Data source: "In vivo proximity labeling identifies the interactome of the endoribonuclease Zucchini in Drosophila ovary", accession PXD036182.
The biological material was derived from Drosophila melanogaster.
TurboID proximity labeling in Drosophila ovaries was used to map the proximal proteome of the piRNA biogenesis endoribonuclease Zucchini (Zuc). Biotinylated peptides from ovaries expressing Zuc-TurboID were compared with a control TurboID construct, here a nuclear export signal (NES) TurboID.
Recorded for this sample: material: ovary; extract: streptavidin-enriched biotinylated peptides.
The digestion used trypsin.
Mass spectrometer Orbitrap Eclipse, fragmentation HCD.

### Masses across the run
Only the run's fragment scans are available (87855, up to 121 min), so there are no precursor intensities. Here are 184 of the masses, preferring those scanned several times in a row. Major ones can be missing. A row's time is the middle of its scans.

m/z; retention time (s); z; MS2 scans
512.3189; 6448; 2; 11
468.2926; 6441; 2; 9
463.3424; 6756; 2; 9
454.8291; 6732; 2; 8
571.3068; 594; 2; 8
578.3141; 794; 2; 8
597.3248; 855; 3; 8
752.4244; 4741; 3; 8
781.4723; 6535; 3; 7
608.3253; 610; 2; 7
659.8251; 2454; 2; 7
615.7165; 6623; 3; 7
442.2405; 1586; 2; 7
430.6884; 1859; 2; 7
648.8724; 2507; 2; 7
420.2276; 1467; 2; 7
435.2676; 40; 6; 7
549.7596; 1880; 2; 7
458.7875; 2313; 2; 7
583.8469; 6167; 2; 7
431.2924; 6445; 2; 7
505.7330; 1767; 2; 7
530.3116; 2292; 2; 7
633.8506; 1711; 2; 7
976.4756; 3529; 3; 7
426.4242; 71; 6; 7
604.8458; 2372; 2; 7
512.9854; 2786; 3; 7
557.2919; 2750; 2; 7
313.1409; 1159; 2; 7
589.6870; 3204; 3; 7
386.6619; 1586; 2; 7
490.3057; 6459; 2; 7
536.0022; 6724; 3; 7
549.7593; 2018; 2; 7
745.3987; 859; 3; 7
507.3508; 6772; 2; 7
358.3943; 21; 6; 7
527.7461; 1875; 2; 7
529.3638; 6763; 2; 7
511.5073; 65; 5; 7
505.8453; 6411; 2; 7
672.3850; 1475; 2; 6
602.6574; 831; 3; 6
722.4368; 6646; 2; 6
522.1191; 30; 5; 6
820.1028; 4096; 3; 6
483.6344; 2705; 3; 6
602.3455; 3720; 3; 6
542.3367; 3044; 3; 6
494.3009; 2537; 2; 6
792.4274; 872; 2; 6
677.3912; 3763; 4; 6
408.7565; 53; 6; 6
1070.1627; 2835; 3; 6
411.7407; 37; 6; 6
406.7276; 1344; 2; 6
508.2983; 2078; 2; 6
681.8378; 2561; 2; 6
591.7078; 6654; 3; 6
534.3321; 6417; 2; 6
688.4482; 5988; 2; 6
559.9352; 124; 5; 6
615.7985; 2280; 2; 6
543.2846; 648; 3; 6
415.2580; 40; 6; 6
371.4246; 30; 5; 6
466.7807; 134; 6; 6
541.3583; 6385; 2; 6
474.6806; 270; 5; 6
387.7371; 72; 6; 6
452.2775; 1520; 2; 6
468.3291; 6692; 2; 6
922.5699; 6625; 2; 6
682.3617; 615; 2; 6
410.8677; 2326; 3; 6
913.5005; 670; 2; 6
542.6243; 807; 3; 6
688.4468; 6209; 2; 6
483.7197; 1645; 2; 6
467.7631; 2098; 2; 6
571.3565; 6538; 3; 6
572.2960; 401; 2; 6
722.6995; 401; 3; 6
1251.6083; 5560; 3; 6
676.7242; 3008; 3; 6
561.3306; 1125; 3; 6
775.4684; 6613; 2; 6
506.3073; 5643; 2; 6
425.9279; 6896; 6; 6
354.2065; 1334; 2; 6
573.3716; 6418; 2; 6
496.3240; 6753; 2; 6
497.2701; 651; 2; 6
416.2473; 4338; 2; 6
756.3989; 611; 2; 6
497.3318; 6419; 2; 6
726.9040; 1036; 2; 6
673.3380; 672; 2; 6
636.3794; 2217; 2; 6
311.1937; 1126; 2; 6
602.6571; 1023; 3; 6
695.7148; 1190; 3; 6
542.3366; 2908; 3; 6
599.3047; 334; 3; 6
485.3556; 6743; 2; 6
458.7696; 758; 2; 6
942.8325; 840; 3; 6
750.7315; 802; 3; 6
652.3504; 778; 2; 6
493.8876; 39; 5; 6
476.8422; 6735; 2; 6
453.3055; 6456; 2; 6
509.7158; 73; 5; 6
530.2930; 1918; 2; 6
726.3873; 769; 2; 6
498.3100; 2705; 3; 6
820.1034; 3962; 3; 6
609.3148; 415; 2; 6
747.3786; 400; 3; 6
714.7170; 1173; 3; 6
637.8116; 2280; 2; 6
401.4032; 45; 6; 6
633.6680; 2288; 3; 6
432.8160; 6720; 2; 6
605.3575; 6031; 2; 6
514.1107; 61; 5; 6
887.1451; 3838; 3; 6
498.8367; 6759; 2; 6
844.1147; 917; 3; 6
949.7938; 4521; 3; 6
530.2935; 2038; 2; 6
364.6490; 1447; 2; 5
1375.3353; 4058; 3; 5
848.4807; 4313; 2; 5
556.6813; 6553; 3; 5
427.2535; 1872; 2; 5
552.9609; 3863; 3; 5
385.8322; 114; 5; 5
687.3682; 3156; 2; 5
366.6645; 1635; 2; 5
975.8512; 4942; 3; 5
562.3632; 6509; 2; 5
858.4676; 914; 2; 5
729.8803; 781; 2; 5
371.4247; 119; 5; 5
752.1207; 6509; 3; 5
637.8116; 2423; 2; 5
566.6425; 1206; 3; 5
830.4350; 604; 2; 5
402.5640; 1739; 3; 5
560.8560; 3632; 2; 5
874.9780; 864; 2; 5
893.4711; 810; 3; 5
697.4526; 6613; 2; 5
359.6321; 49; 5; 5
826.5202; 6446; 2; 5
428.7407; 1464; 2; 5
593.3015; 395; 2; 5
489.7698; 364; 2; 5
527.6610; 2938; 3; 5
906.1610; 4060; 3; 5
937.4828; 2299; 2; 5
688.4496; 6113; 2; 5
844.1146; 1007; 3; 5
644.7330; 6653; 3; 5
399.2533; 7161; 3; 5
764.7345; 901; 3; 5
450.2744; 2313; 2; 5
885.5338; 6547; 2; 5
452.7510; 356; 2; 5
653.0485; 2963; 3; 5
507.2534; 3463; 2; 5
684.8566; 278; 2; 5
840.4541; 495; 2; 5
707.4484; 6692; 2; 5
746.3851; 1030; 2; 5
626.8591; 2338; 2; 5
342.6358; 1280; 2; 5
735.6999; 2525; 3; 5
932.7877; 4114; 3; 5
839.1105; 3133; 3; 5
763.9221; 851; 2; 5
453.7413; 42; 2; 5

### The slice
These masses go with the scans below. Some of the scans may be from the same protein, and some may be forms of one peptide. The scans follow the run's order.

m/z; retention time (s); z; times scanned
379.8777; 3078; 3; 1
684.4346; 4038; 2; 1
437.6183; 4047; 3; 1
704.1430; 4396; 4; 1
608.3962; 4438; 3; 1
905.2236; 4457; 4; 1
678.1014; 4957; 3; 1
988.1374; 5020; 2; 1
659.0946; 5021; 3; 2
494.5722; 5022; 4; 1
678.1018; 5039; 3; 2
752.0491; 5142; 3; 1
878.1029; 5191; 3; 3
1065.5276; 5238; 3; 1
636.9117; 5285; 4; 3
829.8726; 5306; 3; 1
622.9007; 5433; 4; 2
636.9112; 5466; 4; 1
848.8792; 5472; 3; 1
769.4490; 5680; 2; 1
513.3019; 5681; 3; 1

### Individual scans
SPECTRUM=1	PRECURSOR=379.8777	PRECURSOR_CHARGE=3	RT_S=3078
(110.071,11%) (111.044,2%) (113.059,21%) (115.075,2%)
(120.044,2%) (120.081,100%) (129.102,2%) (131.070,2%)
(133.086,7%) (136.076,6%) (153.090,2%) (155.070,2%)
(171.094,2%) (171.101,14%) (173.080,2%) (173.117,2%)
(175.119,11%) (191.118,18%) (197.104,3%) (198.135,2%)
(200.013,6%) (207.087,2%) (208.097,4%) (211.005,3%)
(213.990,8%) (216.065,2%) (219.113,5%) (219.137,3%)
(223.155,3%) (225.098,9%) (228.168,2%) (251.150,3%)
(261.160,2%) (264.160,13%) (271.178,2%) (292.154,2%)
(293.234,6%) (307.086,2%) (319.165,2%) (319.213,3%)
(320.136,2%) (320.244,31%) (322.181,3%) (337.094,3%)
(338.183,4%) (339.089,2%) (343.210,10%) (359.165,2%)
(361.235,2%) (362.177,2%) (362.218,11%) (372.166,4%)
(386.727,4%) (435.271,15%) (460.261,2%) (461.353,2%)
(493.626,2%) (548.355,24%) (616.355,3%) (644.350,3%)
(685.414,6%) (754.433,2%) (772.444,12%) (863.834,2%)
Hits:
* FAFSHLFLR (confident)
Peak annotations: y1 (175.119), y3 (435.271), y4 (548.355), y5 (685.414), y5(2+) (343.210), y6 (772.444), y6(2+) (386.727), y7(2+) (460.261), b2 (219.113), y2-NH3 (271.178), y6-H2O (754.433), a2 (191.118), a3 (338.183), int. SH-CO (197.104), int. SH-H2O (207.087), int. HL-CO (223.155), int. SH (225.098), int. HL (251.150), int. LF (261.160), int. FSH (372.166), imm. H (110.071), imm. F (120.081)

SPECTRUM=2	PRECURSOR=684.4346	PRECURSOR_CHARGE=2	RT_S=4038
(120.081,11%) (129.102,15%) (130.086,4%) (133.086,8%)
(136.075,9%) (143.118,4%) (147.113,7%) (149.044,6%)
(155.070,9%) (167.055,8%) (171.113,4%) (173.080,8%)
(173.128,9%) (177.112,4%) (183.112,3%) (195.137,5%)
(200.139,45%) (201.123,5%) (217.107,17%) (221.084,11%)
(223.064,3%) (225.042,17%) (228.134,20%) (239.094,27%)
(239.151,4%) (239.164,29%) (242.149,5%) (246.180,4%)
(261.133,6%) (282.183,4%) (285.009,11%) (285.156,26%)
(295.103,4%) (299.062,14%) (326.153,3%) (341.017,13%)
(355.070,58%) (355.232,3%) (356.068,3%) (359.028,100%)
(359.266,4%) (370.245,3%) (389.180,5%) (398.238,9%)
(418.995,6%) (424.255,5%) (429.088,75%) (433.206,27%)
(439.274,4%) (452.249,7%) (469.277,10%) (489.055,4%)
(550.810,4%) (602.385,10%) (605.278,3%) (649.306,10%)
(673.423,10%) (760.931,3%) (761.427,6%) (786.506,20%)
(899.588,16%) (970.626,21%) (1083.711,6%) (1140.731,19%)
Hits:
* [+57.0215]-GLGLAIIAGSVLVK (tentative)
Peak annotations: y1 (147.113), y2 (246.180), y3 (359.266), y6 (602.385), y7 (673.423), y8 (786.506), y9 (899.588), y10 (970.626), y11 (1083.711), y12 (1140.731), b2 (228.134), b3 (285.156), b4 (398.238), b5 (469.277), y1-H2O (129.102), y1-NH3 (130.086), a2 (200.139), a4 (370.245), int. GLA (242.149), int. LGLA (355.232)

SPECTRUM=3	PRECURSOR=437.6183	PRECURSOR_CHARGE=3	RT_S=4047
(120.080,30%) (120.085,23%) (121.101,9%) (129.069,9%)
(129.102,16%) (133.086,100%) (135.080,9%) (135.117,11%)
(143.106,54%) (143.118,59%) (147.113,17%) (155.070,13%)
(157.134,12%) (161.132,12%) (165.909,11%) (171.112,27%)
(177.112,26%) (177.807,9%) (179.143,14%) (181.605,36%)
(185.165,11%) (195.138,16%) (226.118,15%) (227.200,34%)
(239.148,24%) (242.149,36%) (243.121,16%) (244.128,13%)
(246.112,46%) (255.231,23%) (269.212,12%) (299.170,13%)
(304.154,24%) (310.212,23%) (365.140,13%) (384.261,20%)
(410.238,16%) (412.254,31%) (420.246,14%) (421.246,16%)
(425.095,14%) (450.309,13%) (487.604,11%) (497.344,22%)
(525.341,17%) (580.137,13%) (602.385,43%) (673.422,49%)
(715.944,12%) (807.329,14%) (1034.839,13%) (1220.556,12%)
Hits:
* GLGLAIIAGSVLVK (fairly confident)
Peak annotations: y1 (147.113), y6 (602.385), y7 (673.422), b2 (171.112), b5 (412.254), b6 (525.341), y1-H2O (129.102), a2 (143.118), a5 (384.261), a6 (497.344), int. GSV-H2O (226.118), int. GLA (242.149), int. GSV (244.128)

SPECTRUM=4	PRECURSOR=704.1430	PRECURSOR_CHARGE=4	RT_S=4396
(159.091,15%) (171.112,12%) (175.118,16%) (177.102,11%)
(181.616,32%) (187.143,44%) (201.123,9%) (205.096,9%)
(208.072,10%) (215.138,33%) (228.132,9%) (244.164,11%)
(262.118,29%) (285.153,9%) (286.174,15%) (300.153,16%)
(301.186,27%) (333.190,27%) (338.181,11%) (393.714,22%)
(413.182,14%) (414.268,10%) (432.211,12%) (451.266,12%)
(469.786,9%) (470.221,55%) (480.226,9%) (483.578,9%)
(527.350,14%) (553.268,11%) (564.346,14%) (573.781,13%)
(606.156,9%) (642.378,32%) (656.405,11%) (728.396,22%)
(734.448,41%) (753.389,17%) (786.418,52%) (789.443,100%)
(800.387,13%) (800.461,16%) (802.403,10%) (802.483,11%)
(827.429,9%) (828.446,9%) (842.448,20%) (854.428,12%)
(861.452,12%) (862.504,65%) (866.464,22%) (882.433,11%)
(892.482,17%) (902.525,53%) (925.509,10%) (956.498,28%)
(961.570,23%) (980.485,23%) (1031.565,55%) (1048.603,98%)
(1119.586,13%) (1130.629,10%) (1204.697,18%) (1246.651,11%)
Hits:
* GELKWADAKSVKAAIDVEIFDLLGPK (fairly confident)
Peak annotations: y2 (244.164), y3 (301.186), y4 (414.268), y5 (527.350), y6 (642.378), y7 (789.443), y8 (902.525), y9 (1031.565), y10 (1130.629), b3 (300.153), b7 (800.387), b14(2+) (728.396), b16(2+) (842.448), b18(2+) (956.498), imm. W (159.091)
Probable second peptide in the scan: GFGVSVQGIIIYR, charge 2, m/z 704.90; its peaks: y1 (175.118), b2 (205.096), b3 (262.118), y2 (338.181), y3 (451.266), y4 (564.346), y6 (734.448), y7 (862.504), y8 (961.570), y9 (1048.603), y11 (1204.697)

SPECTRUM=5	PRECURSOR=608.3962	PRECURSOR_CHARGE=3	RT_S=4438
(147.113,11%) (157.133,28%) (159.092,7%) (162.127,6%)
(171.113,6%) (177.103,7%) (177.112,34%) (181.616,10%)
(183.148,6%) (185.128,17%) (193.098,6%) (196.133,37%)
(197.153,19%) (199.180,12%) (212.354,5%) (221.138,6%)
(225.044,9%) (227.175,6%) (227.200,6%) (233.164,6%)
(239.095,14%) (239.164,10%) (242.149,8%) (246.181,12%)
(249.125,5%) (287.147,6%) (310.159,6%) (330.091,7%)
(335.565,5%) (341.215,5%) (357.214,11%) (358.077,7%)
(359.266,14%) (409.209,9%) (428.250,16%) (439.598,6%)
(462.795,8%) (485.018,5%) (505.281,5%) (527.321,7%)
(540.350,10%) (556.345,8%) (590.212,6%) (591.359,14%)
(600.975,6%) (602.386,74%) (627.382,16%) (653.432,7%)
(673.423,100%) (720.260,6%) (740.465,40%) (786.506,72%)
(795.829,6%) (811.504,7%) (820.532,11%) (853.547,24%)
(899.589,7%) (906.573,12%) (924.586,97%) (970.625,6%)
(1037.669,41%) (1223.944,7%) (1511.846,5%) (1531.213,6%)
Compared with scan 3, the neutral mass is about 512.33 Da heavier. The peaks in common include that scan's y1, y6 and y7. Shifted by that mass: that scan's b5 to 924.586 (b10 here), b6 to 1037.669 (b11 here).
Hits:
* ALLSKGLGLAIIAGSVLVK (fairly confident)
Peak annotations: y1 (147.113), y2 (246.181), y3 (359.266), y6 (602.386), y7 (673.423), y8 (786.506), y9 (899.589), y10 (970.625), b2 (185.128), b8 (740.465), b9 (853.547), b10 (924.586), b10(2+) (462.795), b11 (1037.669), b10-H2O (906.573), a2 (157.133), int. GL (171.113), int. LL-CO (199.180), int. LL (227.175), int. GLA (242.149), int. GLGL (341.215), int. GSVL (357.214)

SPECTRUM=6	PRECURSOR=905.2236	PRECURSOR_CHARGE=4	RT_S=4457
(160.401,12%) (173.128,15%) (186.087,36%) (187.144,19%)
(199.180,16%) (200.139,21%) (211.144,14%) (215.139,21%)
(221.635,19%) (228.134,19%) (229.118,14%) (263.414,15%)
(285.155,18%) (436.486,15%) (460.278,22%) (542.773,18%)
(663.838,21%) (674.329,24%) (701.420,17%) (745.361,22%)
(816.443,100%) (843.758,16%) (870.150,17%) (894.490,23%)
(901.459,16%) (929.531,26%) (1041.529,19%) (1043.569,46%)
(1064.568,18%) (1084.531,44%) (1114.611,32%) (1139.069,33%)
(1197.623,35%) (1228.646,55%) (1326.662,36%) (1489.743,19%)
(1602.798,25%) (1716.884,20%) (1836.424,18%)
Hits:
* LDNTQRVDAALEYLLKC[+57.0215]GQSLNANIDLQALEK picked at isotope +1 (fairly confident)
Peak annotations: y4 (460.278), y6 (701.420), y7 (816.443), y8 (929.531), y9 (1043.569), y10 (1114.611), y11 (1228.646), y19(2+) (1064.568), b2 (229.118), b10 (1084.531), b10(2+) (542.773), b11 (1197.623), b12 (1326.662), b12(2+) (663.838), b13 (1489.743), b13(2+) (745.361), b14 (1602.798), y4-H2O(2+) (221.635), int. GQ (186.087), int. LN-CO (200.139), int. LN (228.134)

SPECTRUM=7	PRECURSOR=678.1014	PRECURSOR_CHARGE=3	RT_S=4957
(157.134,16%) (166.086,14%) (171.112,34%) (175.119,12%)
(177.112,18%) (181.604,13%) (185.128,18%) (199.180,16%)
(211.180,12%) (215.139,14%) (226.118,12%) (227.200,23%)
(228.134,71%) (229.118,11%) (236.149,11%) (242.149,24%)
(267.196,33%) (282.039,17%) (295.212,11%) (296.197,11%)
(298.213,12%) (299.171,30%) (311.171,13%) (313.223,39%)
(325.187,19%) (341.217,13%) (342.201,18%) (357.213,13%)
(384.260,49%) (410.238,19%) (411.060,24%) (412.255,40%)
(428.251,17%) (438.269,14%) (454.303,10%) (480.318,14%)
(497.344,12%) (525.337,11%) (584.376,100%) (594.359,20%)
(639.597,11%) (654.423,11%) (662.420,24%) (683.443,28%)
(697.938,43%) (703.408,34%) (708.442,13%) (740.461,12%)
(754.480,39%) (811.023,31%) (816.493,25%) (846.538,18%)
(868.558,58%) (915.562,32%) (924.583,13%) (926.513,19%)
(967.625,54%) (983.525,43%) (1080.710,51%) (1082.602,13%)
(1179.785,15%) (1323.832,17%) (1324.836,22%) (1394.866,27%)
Relative to scan 3, the neutral mass is about 721.45 Da heavier. Shared peaks include scan 3's b2, b5 and b6. Shifted by that mass: that scan's y1 to 868.558 (y7 here), y6 to 1323.832 (y12 here), y7 to 1394.866 (y13 here).
Hits:
* GLGLAIIAGSVLVK[+57.0215]VPQVLK (leaning)
Peak annotations: y5 (584.376), y6 (683.443), y7 (868.558), y8 (967.625), y9 (1080.710), y10 (1179.785), y12 (1323.832), y12(2+) (662.420), y13 (1394.866), y13(2+) (697.938), y14(2+) (754.480), y15(2+) (811.023), y16(2+) (846.538), b2 (171.112), b3 (228.134), b4 (341.217), b5 (412.255), b6 (525.337), a4 (313.223), a5 (384.260), a6 (497.344), int. LA-CO (157.134), int. LA (185.128), int. PQ (226.118), int. GLA (242.149), int. LAI (298.213), int. VPQ (325.187), int. GSVL (357.213), int. PQVL (438.269), y12 isotope (1324.836)

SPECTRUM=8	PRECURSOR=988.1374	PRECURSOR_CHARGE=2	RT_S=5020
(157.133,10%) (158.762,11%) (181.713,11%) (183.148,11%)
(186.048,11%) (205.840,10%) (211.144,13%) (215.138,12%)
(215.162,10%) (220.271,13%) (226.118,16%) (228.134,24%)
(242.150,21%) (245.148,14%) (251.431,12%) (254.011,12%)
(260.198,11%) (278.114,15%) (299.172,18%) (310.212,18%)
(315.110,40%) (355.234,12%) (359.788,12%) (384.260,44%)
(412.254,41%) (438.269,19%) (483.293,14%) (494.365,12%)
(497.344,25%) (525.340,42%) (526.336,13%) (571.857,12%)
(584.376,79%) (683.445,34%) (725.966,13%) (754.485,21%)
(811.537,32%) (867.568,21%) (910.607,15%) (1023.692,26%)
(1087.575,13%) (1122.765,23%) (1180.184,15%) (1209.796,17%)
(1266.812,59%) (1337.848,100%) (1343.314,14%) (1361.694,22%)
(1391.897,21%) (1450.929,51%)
Against scan 3, this peptide measures about 664.43 Da heavier. Shared peaks include scan 3's b5 and b6. Moved by the same mass: scan 3's y1 to 811.537 (y7 here), y6 to 1266.812 (y12 here), y7 to 1337.848 (y13 here).
Hits:
* GLGLAIIAGSVLVKVPQVLK (confident)
Peak annotations: y2 (260.198), y5 (584.376), y6 (683.445), y7 (811.537), y8 (910.607), y9 (1023.692), y10 (1122.765), y11 (1209.796), y12 (1266.812), y13 (1337.848), y14 (1450.929), y14(2+) (725.966), b3 (228.134), b5 (412.254), b6 (525.340), b15 (1391.897), a5 (384.260), a6 (497.344), int. PQ (226.118), int. GLA (242.150), int. LGLA (355.234), int. PQVL (438.269)

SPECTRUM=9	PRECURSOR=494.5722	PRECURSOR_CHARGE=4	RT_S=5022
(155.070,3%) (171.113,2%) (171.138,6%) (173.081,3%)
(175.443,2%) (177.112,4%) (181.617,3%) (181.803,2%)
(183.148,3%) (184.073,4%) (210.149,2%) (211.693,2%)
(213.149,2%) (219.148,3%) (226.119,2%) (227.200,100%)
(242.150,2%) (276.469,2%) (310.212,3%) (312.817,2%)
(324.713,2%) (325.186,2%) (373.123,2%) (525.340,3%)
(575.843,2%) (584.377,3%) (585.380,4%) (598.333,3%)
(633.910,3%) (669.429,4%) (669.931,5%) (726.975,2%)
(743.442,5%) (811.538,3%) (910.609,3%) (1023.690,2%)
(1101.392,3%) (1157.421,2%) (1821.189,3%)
The same neutral mass as scan 8, in a different charge state and at about the same time. Shared peaks include that scan's b6, y5, y7, y8 and y9.
Hits:
* GLGLAIIAGSVLVKVPQVLK (fairly confident)
Peak annotations: y5 (584.377), y7 (811.538), y8 (910.609), y9 (1023.690), y12(2+) (633.910), y13(2+) (669.429), b2 (171.113), b6 (525.340), y13(2+) isotope (669.931)

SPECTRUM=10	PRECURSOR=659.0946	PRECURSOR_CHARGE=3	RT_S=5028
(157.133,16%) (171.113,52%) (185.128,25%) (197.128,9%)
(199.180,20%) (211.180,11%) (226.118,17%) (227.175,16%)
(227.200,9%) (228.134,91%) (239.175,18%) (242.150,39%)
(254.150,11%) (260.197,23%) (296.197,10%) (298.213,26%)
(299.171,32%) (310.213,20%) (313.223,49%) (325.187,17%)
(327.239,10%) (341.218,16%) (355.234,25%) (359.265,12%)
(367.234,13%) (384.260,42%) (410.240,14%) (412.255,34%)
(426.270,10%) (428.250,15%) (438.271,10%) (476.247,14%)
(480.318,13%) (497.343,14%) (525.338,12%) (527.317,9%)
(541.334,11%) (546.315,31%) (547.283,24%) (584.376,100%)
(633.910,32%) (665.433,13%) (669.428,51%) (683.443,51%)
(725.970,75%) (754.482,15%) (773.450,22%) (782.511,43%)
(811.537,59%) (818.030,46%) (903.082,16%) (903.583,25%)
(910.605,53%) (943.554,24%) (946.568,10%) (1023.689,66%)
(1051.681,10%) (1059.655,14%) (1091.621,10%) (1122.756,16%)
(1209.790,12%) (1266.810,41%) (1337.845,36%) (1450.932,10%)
The same neutral mass as scan 8, in a different charge state and at about the same time. Recurring here: scan 8's y8, y9, y10, y11, y12, y13, y14 and y14(2+).
Hits:
* GLGLAIIAGSVLVKVPQVLK (confident)
Peak annotations: y2 (260.197), y3 (359.265), y5 (584.376), y6 (683.443), y7 (811.537), y8 (910.605), y9 (1023.689), y10 (1122.756), y11 (1209.790), y12 (1266.810), y12(2+) (633.910), y13 (1337.845), y13(2+) (669.428), y14 (1450.932), y14(2+) (725.970), y15(2+) (782.511), y16(2+) (818.030), y18(2+) (903.082), b2 (171.113), b3 (228.134), b4 (341.218), b5 (412.255), b6 (525.338), a4 (313.223), a5 (384.260), a6 (497.343), int. LA-CO (157.133), int. LA (185.128), int. VP (197.128), int. II-CO (199.180), int. PQ (226.118), int. II (227.175), int. GLA (242.150), int. LAI (298.213), int. VPQ (325.187), int. VKV (327.239), int. LGLA (355.234), int. PQVL (438.271), y18(2+) isotope (903.583)

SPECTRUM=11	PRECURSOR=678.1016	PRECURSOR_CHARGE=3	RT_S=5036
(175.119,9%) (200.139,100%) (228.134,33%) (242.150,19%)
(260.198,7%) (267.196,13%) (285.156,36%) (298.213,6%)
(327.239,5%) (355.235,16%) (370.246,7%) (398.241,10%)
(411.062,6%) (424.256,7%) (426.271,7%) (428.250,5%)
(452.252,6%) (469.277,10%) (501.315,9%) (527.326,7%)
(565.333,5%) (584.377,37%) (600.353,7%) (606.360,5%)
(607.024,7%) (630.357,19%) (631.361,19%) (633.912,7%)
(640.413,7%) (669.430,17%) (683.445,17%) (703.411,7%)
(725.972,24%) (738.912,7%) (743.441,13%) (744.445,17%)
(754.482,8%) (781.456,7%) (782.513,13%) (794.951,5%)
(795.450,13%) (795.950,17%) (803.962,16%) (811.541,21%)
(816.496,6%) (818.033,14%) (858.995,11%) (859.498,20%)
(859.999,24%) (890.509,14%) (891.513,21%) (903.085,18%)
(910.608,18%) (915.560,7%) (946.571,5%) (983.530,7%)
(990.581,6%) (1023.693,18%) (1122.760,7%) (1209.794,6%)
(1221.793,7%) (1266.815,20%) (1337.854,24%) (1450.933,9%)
Hits:
* [+57.0215]-GLGLAIIAGSVLVKVPQVLK (tentative)
Peak annotations: y2 (260.198), y5 (584.377), y6 (683.445), y7 (811.541), y8 (910.608), y9 (1023.693), y10 (1122.760), y11 (1209.794), y12 (1266.815), y12(2+) (633.912), y13 (1337.854), y13(2+) (669.430), y14 (1450.933), y14(2+) (725.972), y15(2+) (782.513), y16(2+) (818.033), y18(2+) (903.085), b2 (228.134), b3 (285.156), b4 (398.241), b5 (469.277), a2 (200.139), a4 (370.246), int. GLA (242.150), int. LAI (298.213), int. VKV (327.239), int. LGLA (355.235), int. VPQV (424.256)

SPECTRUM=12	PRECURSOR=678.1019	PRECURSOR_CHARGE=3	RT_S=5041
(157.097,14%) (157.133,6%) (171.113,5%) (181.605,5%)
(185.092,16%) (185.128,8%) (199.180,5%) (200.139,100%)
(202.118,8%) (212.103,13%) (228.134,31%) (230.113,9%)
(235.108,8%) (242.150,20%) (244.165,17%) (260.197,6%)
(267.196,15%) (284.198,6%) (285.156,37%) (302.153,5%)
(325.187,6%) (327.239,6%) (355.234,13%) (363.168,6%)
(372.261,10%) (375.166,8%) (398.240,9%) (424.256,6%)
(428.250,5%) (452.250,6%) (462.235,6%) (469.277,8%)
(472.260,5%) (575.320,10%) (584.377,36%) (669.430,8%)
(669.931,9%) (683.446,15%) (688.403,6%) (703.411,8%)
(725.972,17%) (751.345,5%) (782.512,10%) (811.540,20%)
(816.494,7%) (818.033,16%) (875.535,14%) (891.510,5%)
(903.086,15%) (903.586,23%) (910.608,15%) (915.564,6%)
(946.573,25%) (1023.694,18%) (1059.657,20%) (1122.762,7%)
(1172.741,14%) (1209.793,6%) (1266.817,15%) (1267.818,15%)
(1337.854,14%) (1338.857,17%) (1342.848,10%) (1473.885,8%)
Against scan 10, the neutral mass is about 57.02 Da heavier. The peaks in common include that scan's y11, y12, y13, y13(2+), y14(2+), y15(2+), y16(2+) and y18(2+). Moved by the same mass: scan 10's b2 to 228.134, b3 to 285.156, b4 to 398.240, b5 to 469.277.
Hits:
* [+57.0215]-GLGLAIIAGSVLVKVPQVLK (tentative)
Peak annotations: y2 (260.197), y4(2+) (244.165), y5 (584.377), y6 (683.446), y7 (811.540), y8 (910.608), y9 (1023.694), y10 (1122.762), y11 (1209.793), y12 (1266.817), y13 (1337.854), y13(2+) (669.430), y14(2+) (725.972), y15(2+) (782.512), y16(2+) (818.033), y18(2+) (903.086), b2 (228.134), b3 (285.156), b4 (398.240), b5 (469.277), a2 (200.139), int. LA-CO (157.133), int. LG (171.113), int. LA (185.128), int. GLA (242.150), int. LGL (284.198), int. VPQ (325.187), int. VKV (327.239), int. LGLA (355.234), int. VPQV (424.256), y13(2+) isotope (669.931), y18(2+) isotope (903.586), y12 isotope (1267.818), y13 isotope (1338.857)

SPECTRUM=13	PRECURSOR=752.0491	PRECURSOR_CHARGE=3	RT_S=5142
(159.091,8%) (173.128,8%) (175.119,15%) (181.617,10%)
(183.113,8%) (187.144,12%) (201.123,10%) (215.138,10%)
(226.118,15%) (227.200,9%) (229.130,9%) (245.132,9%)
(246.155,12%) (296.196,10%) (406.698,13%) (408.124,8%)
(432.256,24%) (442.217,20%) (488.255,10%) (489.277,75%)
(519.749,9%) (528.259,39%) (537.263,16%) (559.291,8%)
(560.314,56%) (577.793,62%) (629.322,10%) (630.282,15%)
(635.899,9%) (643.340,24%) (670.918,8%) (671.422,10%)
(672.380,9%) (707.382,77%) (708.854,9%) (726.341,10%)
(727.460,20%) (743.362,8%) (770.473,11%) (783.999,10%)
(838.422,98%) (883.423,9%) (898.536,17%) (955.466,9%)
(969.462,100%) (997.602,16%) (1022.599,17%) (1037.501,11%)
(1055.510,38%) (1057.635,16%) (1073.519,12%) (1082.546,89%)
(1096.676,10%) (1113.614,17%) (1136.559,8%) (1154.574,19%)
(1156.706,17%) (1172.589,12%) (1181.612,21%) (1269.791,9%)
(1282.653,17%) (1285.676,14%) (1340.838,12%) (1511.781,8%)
Hits:
* QAGSTGQLSAATVIMMFAGSVAR (confident)
Peak annotations: y1 (175.119), y2 (246.155), y4 (432.256), y5 (489.277), y6 (560.314), y7 (707.382), y8 (838.422), y9 (969.462), y10 (1082.546), y11 (1181.612), y12 (1282.653), y15 (1511.781), b7 (630.282), b8 (743.362), b12 (1073.519), b13 (1172.589), b14 (1285.676), b8-NH3 (726.341), b10-H2O (883.423), b12-H2O (1055.510), b13-H2O (1154.574), a3 (229.130), int. LS-CO (173.128), int. LS-H2O (183.113), int. LS (201.123), int. IM (245.132)

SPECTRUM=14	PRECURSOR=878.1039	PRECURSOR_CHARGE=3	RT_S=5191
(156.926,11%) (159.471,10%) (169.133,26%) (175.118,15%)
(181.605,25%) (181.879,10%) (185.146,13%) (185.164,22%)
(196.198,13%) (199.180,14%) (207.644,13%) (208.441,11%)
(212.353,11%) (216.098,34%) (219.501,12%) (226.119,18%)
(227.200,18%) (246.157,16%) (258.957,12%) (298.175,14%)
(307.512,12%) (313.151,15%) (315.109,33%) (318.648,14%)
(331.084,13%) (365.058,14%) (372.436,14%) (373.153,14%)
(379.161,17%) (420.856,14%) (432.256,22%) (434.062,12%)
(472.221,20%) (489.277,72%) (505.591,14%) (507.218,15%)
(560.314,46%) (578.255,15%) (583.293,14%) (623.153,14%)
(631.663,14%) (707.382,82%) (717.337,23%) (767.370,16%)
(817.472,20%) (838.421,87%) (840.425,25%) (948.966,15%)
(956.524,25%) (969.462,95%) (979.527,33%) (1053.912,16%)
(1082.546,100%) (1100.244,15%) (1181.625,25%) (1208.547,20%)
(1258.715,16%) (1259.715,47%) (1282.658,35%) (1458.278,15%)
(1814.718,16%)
Against scan 13, the neutral mass is about 378.16 Da heavier. The peaks in common include scan 13's y5, y6, y7, y8, y9, y10, y11 and y12.
Hits:
* TNYQAGSTGQLSAATVIMMFAGSVAR (confident)
Peak annotations: y1 (175.118), y2 (246.157), y4 (432.256), y5 (489.277), y6 (560.314), y7 (707.382), y8 (838.421), y9 (969.462), y10 (1082.546), y11 (1181.625), y12 (1282.658), b2 (216.098), b3 (379.161), b4 (507.218), b5 (578.255), b12 (1208.547)

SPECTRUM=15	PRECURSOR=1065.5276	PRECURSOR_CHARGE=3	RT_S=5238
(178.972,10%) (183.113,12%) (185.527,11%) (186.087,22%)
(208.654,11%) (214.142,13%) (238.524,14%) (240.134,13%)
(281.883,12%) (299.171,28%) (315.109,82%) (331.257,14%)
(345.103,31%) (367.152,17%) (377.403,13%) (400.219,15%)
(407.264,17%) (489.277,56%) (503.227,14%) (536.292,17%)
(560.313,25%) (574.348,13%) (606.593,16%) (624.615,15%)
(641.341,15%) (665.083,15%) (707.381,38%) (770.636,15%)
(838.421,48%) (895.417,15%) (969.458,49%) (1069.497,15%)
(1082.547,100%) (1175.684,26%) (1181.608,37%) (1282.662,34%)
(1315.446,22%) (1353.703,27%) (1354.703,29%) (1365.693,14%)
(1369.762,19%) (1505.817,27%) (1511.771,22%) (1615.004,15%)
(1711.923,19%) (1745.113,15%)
Relative to scan 14, this peptide measures about 562.27 Da heavier. The peaks in common include scan 14's y5, y6, y7, y8, y9, y10, y11 and y12. Moved by the same mass: that scan's b4 to 1069.497 (b9 here).
Hits:
* LSQAYTNYQAGSTGQLSAATVIMMFAGSVAR (fairly confident)
Peak annotations: y5 (489.277), y6 (560.313), y7 (707.381), y8 (838.421), y9 (969.458), y10 (1082.547), y11 (1181.608), y12 (1282.662), y13 (1353.703), y15 (1511.771), b4 (400.219), b9 (1069.497), b2-H2O (183.113), int. GQ (186.087), int. GQL (299.171), y13 isotope (1354.703)

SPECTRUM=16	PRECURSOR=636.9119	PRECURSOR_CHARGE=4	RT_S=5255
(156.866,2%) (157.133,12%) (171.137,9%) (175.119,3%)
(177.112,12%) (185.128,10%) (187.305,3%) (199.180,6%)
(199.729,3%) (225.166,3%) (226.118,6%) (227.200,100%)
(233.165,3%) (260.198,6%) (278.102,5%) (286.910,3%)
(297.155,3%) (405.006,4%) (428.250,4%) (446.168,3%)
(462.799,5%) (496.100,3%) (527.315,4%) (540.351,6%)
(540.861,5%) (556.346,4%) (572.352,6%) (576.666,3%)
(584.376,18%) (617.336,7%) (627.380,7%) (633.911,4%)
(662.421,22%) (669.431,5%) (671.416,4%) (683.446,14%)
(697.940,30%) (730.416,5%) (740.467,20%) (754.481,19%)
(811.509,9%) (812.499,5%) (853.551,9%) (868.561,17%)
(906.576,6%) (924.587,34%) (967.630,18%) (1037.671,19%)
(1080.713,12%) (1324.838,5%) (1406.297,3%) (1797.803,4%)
Relative to scan 10, this peptide measures about 569.36 Da heavier. Recurring here: that scan's y2 and y5. Shifted by that mass: that scan's b2 to 740.467 (b8 here).
Hits:
* ALLSKGLGLAIIAGSVLVK[+57.0215]VPQVLK (leaning)
Peak annotations: y2 (260.198), y5 (584.376), y7 (868.561), y8 (967.630), y9 (1080.713), y9(2+) (540.861), y11(2+) (633.911), y12(2+) (662.421), y13(2+) (697.940), y14(2+) (754.481), b2 (185.128), b7 (683.446), b8 (740.467), b9 (853.551), b10 (924.587), b10(2+) (462.799), b11 (1037.671), b10-H2O (906.576), a2 (157.133), int. PQ (226.118)

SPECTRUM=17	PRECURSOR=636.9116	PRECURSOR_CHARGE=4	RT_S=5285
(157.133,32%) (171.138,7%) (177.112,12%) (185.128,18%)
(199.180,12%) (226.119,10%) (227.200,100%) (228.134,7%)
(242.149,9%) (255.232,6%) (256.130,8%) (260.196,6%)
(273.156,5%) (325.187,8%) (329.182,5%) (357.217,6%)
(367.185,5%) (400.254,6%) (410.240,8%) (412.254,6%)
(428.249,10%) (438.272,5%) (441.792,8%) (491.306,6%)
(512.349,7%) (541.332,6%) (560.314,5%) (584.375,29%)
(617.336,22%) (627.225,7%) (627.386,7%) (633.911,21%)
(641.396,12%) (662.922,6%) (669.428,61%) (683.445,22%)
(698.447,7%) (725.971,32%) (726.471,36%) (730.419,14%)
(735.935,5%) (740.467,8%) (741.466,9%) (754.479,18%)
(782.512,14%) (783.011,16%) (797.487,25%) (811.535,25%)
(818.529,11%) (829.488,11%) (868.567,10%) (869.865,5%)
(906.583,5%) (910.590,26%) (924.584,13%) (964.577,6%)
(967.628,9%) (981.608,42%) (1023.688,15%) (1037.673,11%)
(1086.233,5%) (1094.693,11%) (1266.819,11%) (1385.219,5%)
Hits:
* ALLSK[+57.0215]GLGLAIIAGSVLVKVPQVLK (doubtful)
* [+57.0215]-ALLSKGLGLAIIAGSVLVKVPQVLK (doubtful)
The fragments leave the site open.
Peak annotations (first sequence): y2 (260.196), y5 (584.375), y6 (683.445), y7 (811.535), y9 (1023.688), y9(2+) (512.349), y12 (1266.819), y12(2+) (633.911), y13(2+) (669.428), y14(2+) (725.971), y15(2+) (782.512), b2 (185.128), b6 (627.386), b7 (740.467), b8 (797.487), b10 (981.608), b10(2+) (491.306), b11 (1094.693), b10-NH3 (964.577), a2 (157.133), int. PQ (226.119), int. QV (228.134), int. GLA (242.149), int. SK[+57.0215] (273.156), int. VPQ (325.187), int. IAGS (329.182), int. PQVL (438.272), y14(2+) isotope (726.471), y15(2+) isotope (783.011)

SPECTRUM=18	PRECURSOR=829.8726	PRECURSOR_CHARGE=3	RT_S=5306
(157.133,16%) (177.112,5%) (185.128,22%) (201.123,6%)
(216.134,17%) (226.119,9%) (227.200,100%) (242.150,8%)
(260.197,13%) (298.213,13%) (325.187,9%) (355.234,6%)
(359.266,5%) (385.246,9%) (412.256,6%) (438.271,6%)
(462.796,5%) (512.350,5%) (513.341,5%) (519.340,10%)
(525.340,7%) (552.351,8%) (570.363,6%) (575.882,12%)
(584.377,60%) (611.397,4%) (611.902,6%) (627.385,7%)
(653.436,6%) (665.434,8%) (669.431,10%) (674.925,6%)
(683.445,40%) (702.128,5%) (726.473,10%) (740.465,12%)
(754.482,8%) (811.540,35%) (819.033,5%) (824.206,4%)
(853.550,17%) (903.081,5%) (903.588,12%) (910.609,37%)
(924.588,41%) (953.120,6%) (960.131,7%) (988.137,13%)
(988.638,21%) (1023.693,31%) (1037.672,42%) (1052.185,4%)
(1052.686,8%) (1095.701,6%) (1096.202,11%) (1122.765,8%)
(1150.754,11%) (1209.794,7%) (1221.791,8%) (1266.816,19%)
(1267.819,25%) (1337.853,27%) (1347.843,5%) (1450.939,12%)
Relative to scan 10, this peptide measures about 512.33 Da heavier. The peaks in common include that scan's y8, y9, y10, y11, y12, y13, y13(2+) and y14. Shifted by that mass: scan 10's b2 to 683.445 (b7 here), b3 to 740.465 (b8 here), b4 to 853.550 (b9 here), b5 to 924.588 (b10 here), b6 to 1037.672 (b11 here).
Hits:
* ALLSKGLGLAIIAGSVLVKVPQVLK (confident)
Peak annotations: y2 (260.197), y3 (359.266), y5 (584.377), y7 (811.540), y8 (910.609), y9 (1023.693), y9(2+) (512.350), y10 (1122.765), y11 (1209.794), y12 (1266.816), y13 (1337.853), y13(2+) (669.431), y14 (1450.939), y20(2+) (988.137), y21(2+) (1052.185), y22(2+) (1095.701), b2 (185.128), b3 (298.213), b4 (385.246), b5 (513.341), b6 (570.363), b7 (683.445), b8 (740.465), b9 (853.550), b10 (924.588), b10(2+) (462.796), b11 (1037.672), b11(2+) (519.340), b12 (1150.754), b12(2+) (575.882), b13 (1221.791), b13(2+) (611.397), b19(2+) (903.081), b6-H2O (552.351), b7-H2O (665.434), b15-H2O (1347.843), a2 (157.133), int. LS (201.123), int. SK (216.134), int. PQ (226.119), int. GLA (242.150), int. VPQ (325.187), int. LGLA (355.234), int. PQVL (438.271), b13(2+) isotope (611.902), y20(2+) isotope (988.638), y21(2+) isotope (1052.686), y22(2+) isotope (1096.202), y12 isotope (1267.819)

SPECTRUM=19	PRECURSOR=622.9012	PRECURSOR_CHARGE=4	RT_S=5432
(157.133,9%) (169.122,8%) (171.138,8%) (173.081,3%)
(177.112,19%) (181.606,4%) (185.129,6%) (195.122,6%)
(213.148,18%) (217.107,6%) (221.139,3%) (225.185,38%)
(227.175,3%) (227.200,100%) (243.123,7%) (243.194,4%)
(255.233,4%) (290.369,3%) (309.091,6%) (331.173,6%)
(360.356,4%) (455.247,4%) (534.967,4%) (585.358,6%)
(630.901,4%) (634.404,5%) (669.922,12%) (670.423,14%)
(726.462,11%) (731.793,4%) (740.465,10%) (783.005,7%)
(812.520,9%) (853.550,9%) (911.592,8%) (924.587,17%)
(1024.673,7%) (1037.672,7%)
Compared with scan 18, this peptide measures about 0.98 Da heavier. Shared peaks include that scan's b2, b8, b9, b10 and b11. Shifted by that mass, divided by the ion's charge: that scan's y5 to 585.358, y7 to 812.520, y8 to 911.592, y9 to 1024.673, y13(2+) to 669.922.
Hits:
* ALLSKGLGLAIIAGSVLVKVPQ[+0.9840]VLK (fairly confident)
Peak annotations: y5 (585.358), y7 (812.520), y8 (911.592), y9 (1024.673), y12(2+) (634.404), y13(2+) (669.922), y14(2+) (726.462), y15(2+) (783.005), b2 (185.129), b8 (740.465), b9 (853.550), b10 (924.587), b11 (1037.672), b14-H2O(2+) (630.901), a2 (157.133), y13(2+) isotope (670.423)

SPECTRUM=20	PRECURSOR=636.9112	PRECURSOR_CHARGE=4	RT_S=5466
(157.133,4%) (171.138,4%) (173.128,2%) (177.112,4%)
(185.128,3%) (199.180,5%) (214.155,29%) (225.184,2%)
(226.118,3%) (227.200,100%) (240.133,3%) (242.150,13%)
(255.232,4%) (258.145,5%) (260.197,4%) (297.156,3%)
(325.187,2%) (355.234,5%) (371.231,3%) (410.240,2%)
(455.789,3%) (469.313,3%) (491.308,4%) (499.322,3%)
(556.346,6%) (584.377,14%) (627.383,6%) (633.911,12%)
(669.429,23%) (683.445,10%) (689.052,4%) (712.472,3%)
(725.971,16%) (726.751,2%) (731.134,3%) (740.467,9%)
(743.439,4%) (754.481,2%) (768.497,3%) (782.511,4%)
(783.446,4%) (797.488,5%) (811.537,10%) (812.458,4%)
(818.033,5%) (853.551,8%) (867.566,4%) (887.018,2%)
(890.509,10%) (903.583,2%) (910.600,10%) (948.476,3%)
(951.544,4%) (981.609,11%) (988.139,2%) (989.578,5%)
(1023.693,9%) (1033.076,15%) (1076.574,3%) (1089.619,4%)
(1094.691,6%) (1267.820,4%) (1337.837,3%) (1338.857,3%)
Relative to scan 18, this peptide measures about 57.02 Da heavier. Recurring here: scan 18's y2, y5, y7, y8, y9, y13(2+) and y20(2+). Shifted by that mass: that scan's b2 to 242.150, b3 to 355.234, b6 to 627.383, b7 to 740.467, b8 to 797.488.
Hits:
* [+57.0215]-ALLSKGLGLAIIAGSVLVKVPQVLK (leaning)
Peak annotations: y2 (260.197), y5 (584.377), y6 (683.445), y7 (811.537), y8 (910.600), y9 (1023.693), y12(2+) (633.911), y13(2+) (669.429), y14(2+) (725.971), y15(2+) (782.511), y16(2+) (818.033), y20(2+) (988.139), y23(3+) (768.497), b2 (242.150), b3 (355.234), b6 (627.383), b7 (740.467), b8 (797.488), b9(2+) (455.789), b10 (981.609), b10(2+) (491.308), b11 (1094.691), y4-H2O (469.313), a2 (214.155), a7 (712.472), int. LA-CO (157.133), int. LA (185.128), int. PQ (226.118), int. VPQ (325.187)

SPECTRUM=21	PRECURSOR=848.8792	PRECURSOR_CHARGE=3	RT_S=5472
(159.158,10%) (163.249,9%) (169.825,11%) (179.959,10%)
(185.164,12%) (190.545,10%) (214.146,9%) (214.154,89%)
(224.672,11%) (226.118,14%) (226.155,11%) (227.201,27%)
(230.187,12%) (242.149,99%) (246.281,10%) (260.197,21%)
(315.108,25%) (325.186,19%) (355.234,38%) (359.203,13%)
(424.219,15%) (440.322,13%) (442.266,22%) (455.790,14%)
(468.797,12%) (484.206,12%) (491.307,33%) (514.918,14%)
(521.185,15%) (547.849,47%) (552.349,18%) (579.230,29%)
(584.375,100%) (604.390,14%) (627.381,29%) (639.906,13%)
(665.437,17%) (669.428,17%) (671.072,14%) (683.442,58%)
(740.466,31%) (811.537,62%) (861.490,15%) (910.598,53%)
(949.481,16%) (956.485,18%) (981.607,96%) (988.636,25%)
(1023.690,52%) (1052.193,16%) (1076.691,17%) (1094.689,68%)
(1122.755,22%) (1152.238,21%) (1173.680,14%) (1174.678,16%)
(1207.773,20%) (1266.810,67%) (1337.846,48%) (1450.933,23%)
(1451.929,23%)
Against scan 18, the neutral mass is about 57.02 Da heavier. Shared peaks include that scan's y7, y8, y9, y10, y12, y13, y13(2+) and y14. Moved by the same mass: that scan's b2 to 242.149, b3 to 355.234, b4 to 442.266, b6 to 627.381, b7 to 740.466.
Hits:
* [+57.0215]-ALLSKGLGLAIIAGSVLVKVPQVLK (leaning)
Peak annotations: y2 (260.197), y5 (584.375), y6 (683.442), y7 (811.537), y8 (910.598), y9 (1023.690), y10 (1122.755), y12 (1266.810), y13 (1337.846), y13(2+) (669.428), y14 (1450.933), y23(2+) (1152.238), b2 (242.149), b3 (355.234), b4 (442.266), b6 (627.381), b7 (740.466), b9(2+) (455.790), b10 (981.607), b10(2+) (491.307), b11 (1094.689), b11(2+) (547.849), b12 (1207.773), b12(2+) (604.390), b13(2+) (639.906), b5-H2O (552.349), a2 (214.154), int. PQ (226.118), int. VPQ (325.186), int. VLVK (440.322), y14 isotope (1451.929)

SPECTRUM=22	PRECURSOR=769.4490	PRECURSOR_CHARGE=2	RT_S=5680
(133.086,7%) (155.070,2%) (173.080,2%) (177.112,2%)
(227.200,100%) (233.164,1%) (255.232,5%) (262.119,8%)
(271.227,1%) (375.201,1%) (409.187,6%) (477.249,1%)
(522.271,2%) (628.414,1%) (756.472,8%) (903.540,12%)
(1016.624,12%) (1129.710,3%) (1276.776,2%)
Hits:
* FNFILFGAVIAAVR (fairly confident)
Peak annotations: y6 (628.414), y8 (756.472), y9 (903.540), y10 (1016.624), y11 (1129.710), y12 (1276.776), b2 (262.119), b3 (409.187), b4 (522.271), int. NFI (375.201)

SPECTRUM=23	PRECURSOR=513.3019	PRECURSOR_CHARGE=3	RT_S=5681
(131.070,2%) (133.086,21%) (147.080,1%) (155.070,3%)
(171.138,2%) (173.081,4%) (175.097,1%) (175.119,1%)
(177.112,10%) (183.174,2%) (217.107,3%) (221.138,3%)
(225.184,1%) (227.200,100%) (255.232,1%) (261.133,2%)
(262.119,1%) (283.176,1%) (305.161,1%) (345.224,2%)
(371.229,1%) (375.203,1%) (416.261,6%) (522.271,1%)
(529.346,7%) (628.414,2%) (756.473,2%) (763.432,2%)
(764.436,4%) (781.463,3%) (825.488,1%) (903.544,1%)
The same neutral mass as scan 22, in a different charge state and at about the same time. Recurring here: that scan's b2, b4, y6, y8 and y9.
Hits:
* FNFILFGAVIAAVR (fairly confident)
Peak annotations: y1 (175.119), y3 (345.224), y4 (416.261), y5 (529.346), y6 (628.414), y8 (756.473), y9 (903.544), b2 (262.119), b4 (522.271)

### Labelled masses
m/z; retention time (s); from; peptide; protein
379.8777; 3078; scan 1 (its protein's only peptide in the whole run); FAFSHLFLR; Trpml (rests on one peptide)
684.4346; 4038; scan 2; [+57.0215]-GLGLAIIAGSVLVK (uncertain); CG3792, if the peptide is right
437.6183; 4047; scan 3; GLGLAIIAGSVLVK; CG3792
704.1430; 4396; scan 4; GELKWADAKSVKAAIDVEIFDLLGPK; GlnRS
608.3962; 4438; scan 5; ALLSKGLGLAIIAGSVLVK; CG3792
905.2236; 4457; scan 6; LDNTQRVDAALEYLLKC[+57.0215]GQSLNANIDLQALEK picked at isotope +1; GlnRS
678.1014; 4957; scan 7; GLGLAIIAGSVLVK[+57.0215]VPQVLK (uncertain); CG3792, if the peptide is right
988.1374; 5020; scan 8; GLGLAIIAGSVLVKVPQVLK; CG3792
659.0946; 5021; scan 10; GLGLAIIAGSVLVKVPQVLK; CG3792
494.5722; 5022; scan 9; GLGLAIIAGSVLVKVPQVLK; CG3792
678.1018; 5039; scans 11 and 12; [+57.0215]-GLGLAIIAGSVLVKVPQVLK (uncertain); CG3792, if the peptide is right
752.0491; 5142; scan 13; QAGSTGQLSAATVIMMFAGSVAR; CG3792
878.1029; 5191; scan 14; TNYQAGSTGQLSAATVIMMFAGSVAR; CG3792
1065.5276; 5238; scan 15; LSQAYTNYQAGSTGQLSAATVIMMFAGSVAR; CG3792
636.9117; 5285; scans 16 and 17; ALLSKGLGLAIIAGSVLVK[+57.0215]VPQVLK (uncertain); CG3792, if the peptide is right
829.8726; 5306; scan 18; ALLSKGLGLAIIAGSVLVKVPQVLK; CG3792
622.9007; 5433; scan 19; ALLSKGLGLAIIAGSVLVKVPQ[+0.9840]VLK; CG3792
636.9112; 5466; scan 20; [+57.0215]-ALLSKGLGLAIIAGSVLVKVPQVLK (uncertain); CG3792, if the peptide is right
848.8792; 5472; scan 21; [+57.0215]-ALLSKGLGLAIIAGSVLVKVPQVLK (uncertain); CG3792, if the peptide is right
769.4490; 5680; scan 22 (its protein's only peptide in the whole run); FNFILFGAVIAAVR; Tom5 (rests on one peptide)
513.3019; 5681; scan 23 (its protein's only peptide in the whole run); FNFILFGAVIAAVR; Tom5 (rests on one peptide)

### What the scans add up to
- Scans 3, 5, 8, 9, 10, 13, 14, 15, 18 and 19: 7 peptides of Mannose-P-dolichol utilization defect 1 protein homolog (CG3792, Q9VMW8). These scans cover residues 35-59 and 165-195 of its 252 residues. Scans 2, 7, 11, 12, 16, 17, 20 and 21 may belong here too.
- Scans 4 and 6: 2 peptides of Probable glutamine--tRNA ligase (GlnRS, Q9Y105). These scans cover residues 80-111 and 158-183 of its 778 residues.